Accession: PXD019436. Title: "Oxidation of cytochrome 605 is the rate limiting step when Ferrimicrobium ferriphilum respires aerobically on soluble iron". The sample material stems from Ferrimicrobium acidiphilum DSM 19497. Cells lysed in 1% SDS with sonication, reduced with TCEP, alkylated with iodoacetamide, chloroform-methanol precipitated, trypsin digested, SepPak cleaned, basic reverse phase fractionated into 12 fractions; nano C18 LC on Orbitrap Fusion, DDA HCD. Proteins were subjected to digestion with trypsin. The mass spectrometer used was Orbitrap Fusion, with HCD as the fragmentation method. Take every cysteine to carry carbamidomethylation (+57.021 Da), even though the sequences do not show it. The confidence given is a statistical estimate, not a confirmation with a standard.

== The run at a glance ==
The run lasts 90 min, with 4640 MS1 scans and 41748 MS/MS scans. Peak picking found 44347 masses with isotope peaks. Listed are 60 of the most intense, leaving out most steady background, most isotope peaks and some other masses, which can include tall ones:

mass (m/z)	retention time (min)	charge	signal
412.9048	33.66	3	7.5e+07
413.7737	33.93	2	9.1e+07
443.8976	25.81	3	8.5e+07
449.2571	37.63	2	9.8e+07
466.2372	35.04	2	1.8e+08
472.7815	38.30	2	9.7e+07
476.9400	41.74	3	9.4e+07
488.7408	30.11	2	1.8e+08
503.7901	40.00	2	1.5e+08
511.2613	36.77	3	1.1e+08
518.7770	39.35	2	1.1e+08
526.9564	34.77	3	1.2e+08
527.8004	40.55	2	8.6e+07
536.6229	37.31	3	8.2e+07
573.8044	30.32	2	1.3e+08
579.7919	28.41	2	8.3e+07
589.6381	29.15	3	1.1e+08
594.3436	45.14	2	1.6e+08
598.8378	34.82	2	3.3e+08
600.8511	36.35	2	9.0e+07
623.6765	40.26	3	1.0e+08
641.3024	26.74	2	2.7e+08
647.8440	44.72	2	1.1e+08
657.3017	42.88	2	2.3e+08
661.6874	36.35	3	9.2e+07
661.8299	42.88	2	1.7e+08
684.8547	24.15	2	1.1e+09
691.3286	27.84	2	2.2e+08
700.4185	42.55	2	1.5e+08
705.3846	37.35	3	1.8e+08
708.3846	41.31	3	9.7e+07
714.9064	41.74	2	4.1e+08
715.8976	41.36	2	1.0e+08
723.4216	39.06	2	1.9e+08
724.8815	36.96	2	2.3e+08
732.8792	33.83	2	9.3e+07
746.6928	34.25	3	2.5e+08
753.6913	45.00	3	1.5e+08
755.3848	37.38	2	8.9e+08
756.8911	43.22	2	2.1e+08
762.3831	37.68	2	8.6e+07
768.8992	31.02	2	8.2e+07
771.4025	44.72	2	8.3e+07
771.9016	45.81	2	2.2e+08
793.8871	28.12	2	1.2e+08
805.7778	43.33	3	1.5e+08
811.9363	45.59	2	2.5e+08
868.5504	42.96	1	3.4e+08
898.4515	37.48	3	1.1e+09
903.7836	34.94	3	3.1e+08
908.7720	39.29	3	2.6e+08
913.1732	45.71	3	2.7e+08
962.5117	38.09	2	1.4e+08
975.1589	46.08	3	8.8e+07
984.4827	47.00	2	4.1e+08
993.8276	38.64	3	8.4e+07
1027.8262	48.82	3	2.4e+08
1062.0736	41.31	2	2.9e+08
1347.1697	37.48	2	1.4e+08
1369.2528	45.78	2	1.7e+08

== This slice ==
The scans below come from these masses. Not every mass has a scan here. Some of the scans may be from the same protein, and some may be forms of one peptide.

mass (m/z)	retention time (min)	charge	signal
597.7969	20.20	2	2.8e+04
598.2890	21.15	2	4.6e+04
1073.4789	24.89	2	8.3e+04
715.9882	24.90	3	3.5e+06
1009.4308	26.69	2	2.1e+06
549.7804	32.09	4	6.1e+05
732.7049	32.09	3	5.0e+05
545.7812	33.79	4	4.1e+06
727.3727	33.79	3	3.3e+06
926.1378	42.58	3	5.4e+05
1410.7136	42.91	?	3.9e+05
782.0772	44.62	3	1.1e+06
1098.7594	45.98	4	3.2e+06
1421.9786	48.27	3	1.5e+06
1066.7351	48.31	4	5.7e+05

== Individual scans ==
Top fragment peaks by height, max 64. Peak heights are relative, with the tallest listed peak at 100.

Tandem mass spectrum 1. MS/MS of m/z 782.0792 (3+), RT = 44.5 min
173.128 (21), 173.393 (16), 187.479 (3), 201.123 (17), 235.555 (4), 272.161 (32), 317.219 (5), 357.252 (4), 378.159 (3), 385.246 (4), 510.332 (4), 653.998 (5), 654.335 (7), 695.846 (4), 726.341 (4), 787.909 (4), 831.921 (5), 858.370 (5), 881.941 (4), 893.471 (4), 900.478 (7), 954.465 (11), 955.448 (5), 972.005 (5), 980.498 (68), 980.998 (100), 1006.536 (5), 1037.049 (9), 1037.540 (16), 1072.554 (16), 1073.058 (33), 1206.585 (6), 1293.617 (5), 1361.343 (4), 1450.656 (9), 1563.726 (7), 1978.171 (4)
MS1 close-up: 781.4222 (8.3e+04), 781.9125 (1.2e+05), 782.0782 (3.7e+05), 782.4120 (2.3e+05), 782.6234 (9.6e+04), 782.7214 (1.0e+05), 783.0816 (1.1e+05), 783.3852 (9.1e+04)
Candidates:
1. SLALPTVVISASHNPYFDN(deam)GIK (fairly high)
From: Phosphoglucosamine mutase (glmM, A0A0D8FWV7)
Interpreted peaks: 173.128 a(2); 201.123 b(2); 272.161 b(3); 317.219 y(3); 357.252 a(4); 385.246 b(4); 510.332 int PTVVI; 831.921 y(15)++; 954.465 y(8); 980.498 y(18)++; 980.998 y(18)++ 13C; 1037.049 y(19)++; 1072.554 y(20)++; 1073.058 y(20)++ 13C; 1450.656 y(13); 1563.726 y(14)

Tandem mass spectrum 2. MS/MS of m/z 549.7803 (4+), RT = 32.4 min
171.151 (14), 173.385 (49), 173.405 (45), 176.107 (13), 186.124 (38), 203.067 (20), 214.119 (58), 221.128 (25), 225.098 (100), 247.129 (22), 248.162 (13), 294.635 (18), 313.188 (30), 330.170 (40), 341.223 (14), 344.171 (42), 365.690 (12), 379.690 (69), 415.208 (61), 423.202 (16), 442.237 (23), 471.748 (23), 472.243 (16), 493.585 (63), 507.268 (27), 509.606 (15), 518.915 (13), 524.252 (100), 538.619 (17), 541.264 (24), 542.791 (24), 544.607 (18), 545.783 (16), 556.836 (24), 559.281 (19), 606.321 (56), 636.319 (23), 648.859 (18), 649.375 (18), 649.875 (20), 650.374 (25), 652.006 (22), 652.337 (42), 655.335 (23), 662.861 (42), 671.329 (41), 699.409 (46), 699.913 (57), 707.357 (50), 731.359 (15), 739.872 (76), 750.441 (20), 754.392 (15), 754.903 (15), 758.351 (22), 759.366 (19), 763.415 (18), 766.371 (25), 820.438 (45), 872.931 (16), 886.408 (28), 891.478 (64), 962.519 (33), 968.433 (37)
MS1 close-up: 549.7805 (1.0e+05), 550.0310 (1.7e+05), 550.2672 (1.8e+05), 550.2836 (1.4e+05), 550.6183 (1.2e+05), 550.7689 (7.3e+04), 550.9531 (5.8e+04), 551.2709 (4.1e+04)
Candidates:
1. SHPIVQGQHININSFTM(ox)TR (fairly high)
From: WD40-like Beta Propeller Repeat protein (FEAC_03170, A0A0D8FXK3)
Interpreted peaks: 225.098 b(2); 423.202 y(3); 442.237 b(12)+++; 524.252 y(4); 541.264 y(9)-H2O++; 606.321 b(11)++; 662.861 b(12)++; 754.392 b(14)-H2O++; 758.351 y(6); 759.366 y(13)-NH3++; 872.931 y(15)-NH3++

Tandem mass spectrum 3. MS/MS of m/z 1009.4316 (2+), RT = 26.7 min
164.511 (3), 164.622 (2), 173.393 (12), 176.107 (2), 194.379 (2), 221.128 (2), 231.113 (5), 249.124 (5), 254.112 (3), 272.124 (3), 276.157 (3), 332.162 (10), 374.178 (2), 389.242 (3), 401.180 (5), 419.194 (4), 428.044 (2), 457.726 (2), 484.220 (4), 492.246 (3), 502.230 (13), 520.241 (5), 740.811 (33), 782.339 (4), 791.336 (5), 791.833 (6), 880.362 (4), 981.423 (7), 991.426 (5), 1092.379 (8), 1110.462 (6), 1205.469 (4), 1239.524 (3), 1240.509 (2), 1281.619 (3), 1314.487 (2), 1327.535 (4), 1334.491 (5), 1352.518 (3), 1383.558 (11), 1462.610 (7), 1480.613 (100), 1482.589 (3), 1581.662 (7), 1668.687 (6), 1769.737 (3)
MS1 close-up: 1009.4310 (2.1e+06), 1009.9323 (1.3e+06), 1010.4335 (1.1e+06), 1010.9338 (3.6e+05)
Candidates:
1. FTTSTPGSEETCESDIEK (high)
From: WD40-like Beta Propeller Repeat protein (FEAC_03170, A0A0D8FXK3)
Interpreted peaks: 221.128 a(2); 231.113 b(2)-H2O; 249.124 b(2); 276.157 y(2); 332.162 b(3)-H2O; 389.242 y(3); 419.194 b(4)-H2O; 520.241 b(5)-H2O; 740.811 y(13)++; 782.339 y(14)-H2O++; 791.336 y(14)++; 791.833 y(14)++ 13C; 880.362 y(7); 981.423 y(8); 1110.462 y(9); 1239.524 y(10); 1383.558 y(12); 1462.610 y(13)-H2O; 1480.613 y(13); 1581.662 y(14); 1668.687 y(15); 1769.737 y(16)

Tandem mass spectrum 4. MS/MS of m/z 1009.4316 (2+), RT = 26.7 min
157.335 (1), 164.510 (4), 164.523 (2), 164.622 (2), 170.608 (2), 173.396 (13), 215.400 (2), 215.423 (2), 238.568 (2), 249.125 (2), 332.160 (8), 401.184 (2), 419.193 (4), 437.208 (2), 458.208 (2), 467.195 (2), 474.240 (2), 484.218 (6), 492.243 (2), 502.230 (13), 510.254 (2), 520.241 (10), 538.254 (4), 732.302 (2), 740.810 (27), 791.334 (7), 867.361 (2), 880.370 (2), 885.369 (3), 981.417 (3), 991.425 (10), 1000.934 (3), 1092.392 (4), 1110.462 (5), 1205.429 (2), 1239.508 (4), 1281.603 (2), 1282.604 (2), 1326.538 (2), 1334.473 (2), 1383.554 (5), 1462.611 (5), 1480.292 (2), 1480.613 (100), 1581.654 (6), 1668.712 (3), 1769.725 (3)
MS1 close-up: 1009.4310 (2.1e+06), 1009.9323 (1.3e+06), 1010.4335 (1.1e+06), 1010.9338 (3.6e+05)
Same precursor as scan 3 and at about the same time. The peaks in common include scan 3's y(10), y(12), y(13), y(13)++, y(14), y(14)++, y(15) and y(16).
Candidates:
1. FTTSTPGSEETCESDIEK (high)
From: WD40-like Beta Propeller Repeat protein (FEAC_03170, A0A0D8FXK3)
Interpreted peaks: 249.125 b(2); 332.160 b(3)-H2O; 419.193 b(4)-H2O; 437.208 b(4); 510.254 a(5); 520.241 b(5)-H2O; 538.254 b(5); 732.302 y(13)-NH3++; 740.810 y(13)++; 791.334 y(14)++; 880.370 y(7); 885.369 y(16)++; 981.417 y(8); 1000.934 parent-NH3++; 1110.462 y(9); 1239.508 y(10); 1326.538 y(11); 1383.554 y(12); 1462.611 y(13)-H2O; 1480.613 y(13); 1581.654 y(14); 1668.712 y(15); 1769.725 y(16)

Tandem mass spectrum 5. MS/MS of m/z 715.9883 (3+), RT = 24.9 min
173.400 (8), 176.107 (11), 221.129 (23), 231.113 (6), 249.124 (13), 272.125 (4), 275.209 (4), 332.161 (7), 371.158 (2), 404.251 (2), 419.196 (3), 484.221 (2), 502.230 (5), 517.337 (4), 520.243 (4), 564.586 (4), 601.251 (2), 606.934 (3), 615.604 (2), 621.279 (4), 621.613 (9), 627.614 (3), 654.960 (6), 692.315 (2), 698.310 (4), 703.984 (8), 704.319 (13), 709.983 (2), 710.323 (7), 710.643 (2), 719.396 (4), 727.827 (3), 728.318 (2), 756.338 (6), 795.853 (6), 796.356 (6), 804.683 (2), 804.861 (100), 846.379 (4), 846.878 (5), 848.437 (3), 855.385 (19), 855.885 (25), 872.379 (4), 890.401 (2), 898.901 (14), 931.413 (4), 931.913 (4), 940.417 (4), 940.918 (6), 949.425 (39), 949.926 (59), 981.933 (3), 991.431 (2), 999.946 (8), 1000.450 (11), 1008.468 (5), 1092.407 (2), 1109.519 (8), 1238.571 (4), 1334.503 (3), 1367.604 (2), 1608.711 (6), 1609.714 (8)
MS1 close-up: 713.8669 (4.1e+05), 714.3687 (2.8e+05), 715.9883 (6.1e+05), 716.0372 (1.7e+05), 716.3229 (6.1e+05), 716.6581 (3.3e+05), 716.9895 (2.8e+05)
Compared with scan 3, the neutral mass is about 128.09 Da heavier. Recurring here: scan 3's b(2). Shifted by that mass: that scan's y(2) to 404.251 (y(3) here), y(3) to 517.337 (y(4) here), y(7) to 1008.468 (y(8) here), y(8) to 1109.519 (y(9) here), y(9) to 1238.571 (y(10) here).
Candidates:
1. FTTSTPGSEETCESDIEKK (high)
From: WD40-like Beta Propeller Repeat protein (FEAC_03170, A0A0D8FXK3)
Interpreted peaks: 221.129 a(2); 231.113 b(2)-H2O; 249.124 b(2); 275.209 y(2); 332.161 b(3)-H2O; 371.158 int PGSE; 404.251 y(3); 419.196 b(4)-H2O; 517.337 y(4); 520.243 b(5)-H2O; 601.251 int PGSEET; 709.983 parent-H2O+++; 710.323 parent-NH3+++; 719.396 y(6); 727.827 y(12)++; 756.338 y(13)++; 795.853 y(14)-H2O++; 796.356 y(14)-NH3++; 804.861 y(14)++; 846.379 y(15)-H2O++; 846.878 y(15)-NH3++; 848.437 y(7); 855.385 y(15)++; 855.885 y(15)++ 13C; 890.401 b(9)-H2O; 898.901 y(16)++; 940.417 y(17)-H2O++; 940.918 y(17)-NH3++; 949.425 y(17)++; 949.926 y(17)++ 13C; 999.946 y(18)++; 1000.450 y(18)++ 13C; 1008.468 y(8); 1109.519 y(9); 1238.571 y(10); 1367.604 y(11); 1608.711 y(14); 1609.714 y(14) 13C

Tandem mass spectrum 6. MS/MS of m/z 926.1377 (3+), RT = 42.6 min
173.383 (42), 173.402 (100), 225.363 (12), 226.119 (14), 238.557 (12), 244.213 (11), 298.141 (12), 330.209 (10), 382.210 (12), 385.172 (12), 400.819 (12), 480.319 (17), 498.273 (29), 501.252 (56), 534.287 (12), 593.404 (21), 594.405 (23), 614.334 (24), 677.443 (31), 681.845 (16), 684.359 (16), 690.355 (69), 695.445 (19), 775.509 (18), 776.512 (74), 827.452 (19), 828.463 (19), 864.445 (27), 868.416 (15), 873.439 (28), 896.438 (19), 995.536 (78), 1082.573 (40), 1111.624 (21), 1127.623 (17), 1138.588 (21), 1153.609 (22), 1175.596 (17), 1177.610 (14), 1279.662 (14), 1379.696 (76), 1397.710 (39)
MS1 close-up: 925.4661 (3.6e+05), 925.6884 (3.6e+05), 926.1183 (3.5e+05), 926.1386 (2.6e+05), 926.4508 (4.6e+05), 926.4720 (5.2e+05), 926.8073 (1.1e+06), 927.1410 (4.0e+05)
Candidates:
1. EKIYLYAWASATPEASPANVLPCPK (fairly high)
From: WD40-like Beta Propeller Repeat protein (FEAC_03170, A0A0D8FXK3)
Interpreted peaks: 298.141 int PEA; 382.210 int PANV; 385.172 int PEAS; 498.273 y(9)++; 501.252 y(4); 534.287 b(4); 614.334 y(5); 681.845 y(13)-NH3++; 690.355 y(13)++; 827.452 y(7); 864.445 b(7)-NH3; 995.536 y(9); 1082.573 y(10); 1138.588 b(9); 1153.609 y(11); 1379.696 y(13); 1397.710 b(12)

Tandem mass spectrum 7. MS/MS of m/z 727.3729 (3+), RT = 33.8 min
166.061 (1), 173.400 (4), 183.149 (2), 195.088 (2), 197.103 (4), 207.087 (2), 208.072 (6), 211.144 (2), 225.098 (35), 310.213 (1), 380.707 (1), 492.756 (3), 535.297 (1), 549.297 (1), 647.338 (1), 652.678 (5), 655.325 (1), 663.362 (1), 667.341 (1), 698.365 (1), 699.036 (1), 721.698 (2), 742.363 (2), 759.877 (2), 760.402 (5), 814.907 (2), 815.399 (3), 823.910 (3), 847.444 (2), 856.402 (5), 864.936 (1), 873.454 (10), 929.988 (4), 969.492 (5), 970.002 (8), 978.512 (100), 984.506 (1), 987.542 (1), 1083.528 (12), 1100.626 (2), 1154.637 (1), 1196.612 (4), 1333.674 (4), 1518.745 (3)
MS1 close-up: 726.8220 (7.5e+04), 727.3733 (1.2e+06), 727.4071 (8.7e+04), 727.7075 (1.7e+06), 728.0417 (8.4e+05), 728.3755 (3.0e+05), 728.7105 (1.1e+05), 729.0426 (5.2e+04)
Candidates:
1. SHPIVQGQHININSFTMTR (high)
From: WD40-like Beta Propeller Repeat protein (FEAC_03170, A0A0D8FXK3)
Interpreted peaks: 183.149 int PI-CO; 197.103 a(2); 207.087 b(2)-H2O; 211.144 int PI; 225.098 b(2); 310.213 int PIV; 492.756 b(9)++; 549.297 b(10)++; 652.678 y(17)+++; 655.325 y(5); 667.341 y(11)++; 698.365 y(18)+++; 721.698 parent-NH3+++; 742.363 y(6); 759.877 y(13)++; 814.907 y(14)-H2O++; 815.399 y(14)-NH3++; 823.910 y(14)++; 847.444 b(8); 856.402 y(7); 864.936 y(15)-NH3++; 929.988 y(16)++; 969.492 y(8); 970.002 y(17)-NH3++; 978.512 y(17)++; 984.506 b(9); 1083.528 y(9); 1196.612 y(10); 1333.674 y(11); 1518.745 y(13)

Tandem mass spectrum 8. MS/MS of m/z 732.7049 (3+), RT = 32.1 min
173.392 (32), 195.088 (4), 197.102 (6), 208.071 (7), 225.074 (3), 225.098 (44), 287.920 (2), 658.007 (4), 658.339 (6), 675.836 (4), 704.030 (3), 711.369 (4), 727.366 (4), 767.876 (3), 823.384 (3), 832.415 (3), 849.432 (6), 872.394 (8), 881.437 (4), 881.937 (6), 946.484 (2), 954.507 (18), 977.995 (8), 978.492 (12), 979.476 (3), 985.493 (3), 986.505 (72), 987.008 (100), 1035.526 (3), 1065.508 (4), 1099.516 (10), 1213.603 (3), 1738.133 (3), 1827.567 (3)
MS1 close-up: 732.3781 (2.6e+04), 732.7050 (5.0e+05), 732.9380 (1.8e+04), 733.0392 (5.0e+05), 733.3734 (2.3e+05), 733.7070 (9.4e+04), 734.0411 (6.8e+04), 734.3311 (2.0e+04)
Against scan 7, this peptide measures about 16.00 Da heavier. Recurring here: that scan's b(2). Moved by the same mass, divided by the ion's charge: that scan's y(7) to 872.394, y(9) to 1099.516, y(13)++ to 767.876, y(17)++ to 986.505, y(17)+++ to 658.007.
Candidates:
1. SHPIVQGQHININSFTM(ox)TR (fairly high)
From: WD40-like Beta Propeller Repeat protein (FEAC_03170, A0A0D8FXK3)
Interpreted peaks: 197.102 a(2); 225.098 b(2); 658.007 y(17)+++; 658.339 y(17)+++ 13C; 711.369 b(13)-NH3++; 767.876 y(13)++; 823.384 y(14)-NH3++; 849.432 y(15)-CH4SO++; 872.394 y(7); 881.437 y(15)++; 881.937 y(15)++ 13C; 954.507 y(17)-CH4SO++; 977.995 y(17)-NH3++; 978.492 y(17)-NH3++ 13C; 986.505 y(17)++; 987.008 y(17)++ 13C; 1035.526 y(9)-CH4SO; 1099.516 y(9)

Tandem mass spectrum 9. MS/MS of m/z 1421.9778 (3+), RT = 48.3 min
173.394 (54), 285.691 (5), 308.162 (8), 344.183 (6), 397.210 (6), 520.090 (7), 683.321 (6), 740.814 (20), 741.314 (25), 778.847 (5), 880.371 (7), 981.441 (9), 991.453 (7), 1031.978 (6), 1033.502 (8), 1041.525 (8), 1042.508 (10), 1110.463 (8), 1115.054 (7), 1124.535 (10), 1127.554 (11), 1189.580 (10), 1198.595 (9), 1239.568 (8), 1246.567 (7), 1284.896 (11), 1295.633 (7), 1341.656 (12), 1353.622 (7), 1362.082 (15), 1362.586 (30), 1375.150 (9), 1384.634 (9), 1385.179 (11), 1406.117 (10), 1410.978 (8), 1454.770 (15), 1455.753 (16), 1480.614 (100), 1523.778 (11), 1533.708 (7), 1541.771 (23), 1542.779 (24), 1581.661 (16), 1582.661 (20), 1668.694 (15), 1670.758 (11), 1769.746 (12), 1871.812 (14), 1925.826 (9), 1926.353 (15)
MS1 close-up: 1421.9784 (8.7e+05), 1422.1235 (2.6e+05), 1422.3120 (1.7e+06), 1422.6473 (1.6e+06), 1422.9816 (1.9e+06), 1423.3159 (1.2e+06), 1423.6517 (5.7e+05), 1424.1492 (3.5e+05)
Against scan 3, the neutral mass is about 2246.06 Da heavier. Recurring here: scan 3's y(7), y(9), y(13), y(13)++, y(14), y(15) and y(16).
Candidates:
1. ELTAPPFGHFPFLSPN(deam)GSSVYFTTSTPGSEETCESDIEK (fairly high)
From: WD40-like Beta Propeller Repeat protein (FEAC_03170, A0A0D8FXK3)
Interpreted peaks: 344.183 b(3); 397.210 b(4)-H2O; 740.814 y(13)++; 741.314 y(13)++ 13C; 880.371 y(7); 1033.502 b(20)-H2O++; 1042.508 b(20)++; 1110.463 y(9); 1115.054 b(21)-H2O++; 1239.568 b(23)-NH3++; 1341.656 b(12); 1362.082 y(25)++; 1362.586 y(25)++ 13C; 1454.770 b(13); 1480.614 y(13); 1523.778 b(14)-H2O; 1541.771 b(14); 1542.779 b(14) 13C; 1581.661 y(14); 1582.661 y(14) 13C; 1668.694 y(15); 1769.746 y(16); 1871.812 b(35)-H2O++

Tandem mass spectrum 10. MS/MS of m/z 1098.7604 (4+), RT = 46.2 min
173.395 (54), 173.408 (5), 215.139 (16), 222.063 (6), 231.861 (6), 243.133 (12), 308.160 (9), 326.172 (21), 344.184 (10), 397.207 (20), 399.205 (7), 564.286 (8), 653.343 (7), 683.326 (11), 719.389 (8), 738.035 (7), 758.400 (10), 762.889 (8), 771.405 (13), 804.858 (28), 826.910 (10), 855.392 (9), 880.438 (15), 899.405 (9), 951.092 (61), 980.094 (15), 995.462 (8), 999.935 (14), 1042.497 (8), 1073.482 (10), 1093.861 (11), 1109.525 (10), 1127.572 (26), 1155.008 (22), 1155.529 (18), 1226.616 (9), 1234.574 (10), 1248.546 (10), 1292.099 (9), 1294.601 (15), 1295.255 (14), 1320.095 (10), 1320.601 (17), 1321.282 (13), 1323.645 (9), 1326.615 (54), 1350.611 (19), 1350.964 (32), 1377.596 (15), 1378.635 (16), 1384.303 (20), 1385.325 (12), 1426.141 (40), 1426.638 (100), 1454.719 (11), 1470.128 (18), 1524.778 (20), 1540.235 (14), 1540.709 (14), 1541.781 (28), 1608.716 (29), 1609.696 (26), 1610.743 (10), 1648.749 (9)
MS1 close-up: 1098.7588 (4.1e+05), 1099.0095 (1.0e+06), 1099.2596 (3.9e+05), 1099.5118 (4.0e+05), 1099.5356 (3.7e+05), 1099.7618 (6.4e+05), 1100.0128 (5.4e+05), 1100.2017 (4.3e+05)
Compared with scan 9, the neutral mass is about 128.10 Da heavier. Shared peaks include that scan's b(3), b(14) and b(20)++. Moved by the same mass, divided by the ion's charge: scan 9's y(13) to 1608.716 (y(14) here), y(13)++ to 804.858 (y(14)++ here), y(25)++ to 1426.141 (y(26)++ here).
Candidates:
1. ELTAPPFGHFPFLSPN(deam)GSSVYFTTSTPGSEETCESDIEKK (fairly high)
From: WD40-like Beta Propeller Repeat protein (FEAC_03170, A0A0D8FXK3)
Interpreted peaks: 215.139 a(2); 243.133 b(2); 326.172 b(3)-H2O; 344.184 b(3); 397.207 b(4)-H2O; 399.205 int PPFG; 719.389 y(6); 771.405 b(14)++; 804.858 y(14)++; 855.392 y(15)++; 951.092 y(26)+++; 980.094 y(27)+++; 999.935 y(18)++; 1042.497 b(20)++; 1073.482 y(19)++; 1109.525 y(9); 1155.008 y(20)++; 1320.095 y(24)++; 1320.601 y(24)++ 13C; 1323.645 b(12)-H2O; 1326.615 y(36)+++; 1377.596 y(25)++; 1426.141 y(26)++; 1426.638 y(26)++ 13C; 1454.719 b(13); 1541.781 b(14); 1608.716 y(14)

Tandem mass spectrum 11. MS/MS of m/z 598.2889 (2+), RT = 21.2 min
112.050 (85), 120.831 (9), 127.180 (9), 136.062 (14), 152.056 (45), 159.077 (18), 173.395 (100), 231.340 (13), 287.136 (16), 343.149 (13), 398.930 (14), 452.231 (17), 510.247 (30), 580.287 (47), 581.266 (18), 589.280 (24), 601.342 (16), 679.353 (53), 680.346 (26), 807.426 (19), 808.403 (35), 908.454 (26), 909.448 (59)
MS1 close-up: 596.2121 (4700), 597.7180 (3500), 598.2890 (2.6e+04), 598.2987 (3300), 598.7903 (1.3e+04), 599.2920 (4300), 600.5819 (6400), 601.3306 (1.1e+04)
Candidates:
1. TGQTQ(deam)VQNYR (medium)
2. TGQTQVQ(deam)NYR (very low)
These differ only in where the modification sits.
From: WD40-like Beta Propeller Repeat protein (FEAC_03170, A0A0D8FXK3)
Interpreted peaks for the leading candidate: 159.077 b(2); 287.136 b(3); 452.231 y(3); 510.247 y(8)-H2O++; 580.287 y(4); 589.280 parent-H2O++; 679.353 y(5); 808.403 y(6); 909.448 y(7)

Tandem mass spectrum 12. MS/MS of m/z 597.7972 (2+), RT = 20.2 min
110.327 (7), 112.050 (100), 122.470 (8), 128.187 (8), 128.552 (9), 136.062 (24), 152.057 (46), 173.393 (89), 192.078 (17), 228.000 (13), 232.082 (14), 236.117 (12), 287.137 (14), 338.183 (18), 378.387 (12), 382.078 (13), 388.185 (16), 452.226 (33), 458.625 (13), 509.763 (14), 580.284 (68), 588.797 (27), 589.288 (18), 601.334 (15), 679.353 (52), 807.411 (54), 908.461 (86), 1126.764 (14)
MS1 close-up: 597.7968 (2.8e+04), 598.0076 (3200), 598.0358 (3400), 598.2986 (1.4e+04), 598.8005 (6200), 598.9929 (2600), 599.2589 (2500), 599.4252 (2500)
Candidates:
1. TGQTQVQNYR (high)
From: WD40-like Beta Propeller Repeat protein (FEAC_03170, A0A0D8FXK3)
Interpreted peaks: 287.137 b(3); 338.183 y(2); 388.185 b(4); 452.226 y(3); 509.763 y(8)-H2O++; 580.284 y(4); 588.797 parent-H2O++; 589.288 parent-NH3++; 679.353 y(5); 807.411 y(6); 908.461 y(7)

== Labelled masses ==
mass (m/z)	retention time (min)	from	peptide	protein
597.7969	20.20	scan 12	TGQTQVQNYR	WD40-like Beta Propeller Repeat protein (A0A0D8FXK3)
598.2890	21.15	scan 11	TGQTQ(deam)VQNYR (site uncertain)	WD40-like Beta Propeller Repeat protein (A0A0D8FXK3)
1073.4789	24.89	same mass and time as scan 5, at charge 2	FTTSTPGSEETCESDIEKK	WD40-like Beta Propeller Repeat protein (A0A0D8FXK3)
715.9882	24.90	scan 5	FTTSTPGSEETCESDIEKK	WD40-like Beta Propeller Repeat protein (A0A0D8FXK3)
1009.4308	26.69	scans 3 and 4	FTTSTPGSEETCESDIEK	WD40-like Beta Propeller Repeat protein (A0A0D8FXK3)
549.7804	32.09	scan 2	SHPIVQGQHININSFTM(ox)TR	WD40-like Beta Propeller Repeat protein (A0A0D8FXK3)
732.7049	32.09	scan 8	SHPIVQGQHININSFTM(ox)TR	WD40-like Beta Propeller Repeat protein (A0A0D8FXK3)
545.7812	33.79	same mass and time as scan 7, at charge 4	SHPIVQGQHININSFTMTR	WD40-like Beta Propeller Repeat protein (A0A0D8FXK3)
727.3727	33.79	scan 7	SHPIVQGQHININSFTMTR	WD40-like Beta Propeller Repeat protein (A0A0D8FXK3)
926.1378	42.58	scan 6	EKIYLYAWASATPEASPANVLPCPK	WD40-like Beta Propeller Repeat protein (A0A0D8FXK3)
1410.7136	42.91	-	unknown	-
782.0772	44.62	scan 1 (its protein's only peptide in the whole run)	SLALPTVVISASHNPYFDN(deam)GIK	glmM (rests on one peptide)
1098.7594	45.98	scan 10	ELTAPPFGHFPFLSPN(deam)GSSVYFTTSTPGSEETCESDIEKK	WD40-like Beta Propeller Repeat protein (A0A0D8FXK3)
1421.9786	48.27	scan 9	ELTAPPFGHFPFLSPN(deam)GSSVYFTTSTPGSEETCESDIEK	WD40-like Beta Propeller Repeat protein (A0A0D8FXK3)
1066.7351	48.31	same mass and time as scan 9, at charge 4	ELTAPPFGHFPFLSPN(deam)GSSVYFTTSTPGSEETCESDIEK	WD40-like Beta Propeller Repeat protein (A0A0D8FXK3)

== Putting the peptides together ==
- Scans 2, 3, 4, 5, 6, 7, 8, 9, 10, 11 and 12: 7 peptides of WD40-like Beta Propeller Repeat protein (FEAC_03170, A0A0D8FXK3). These scans cover residues 72-111, 117-135, 164-173 and 204-228 of its 331 residues.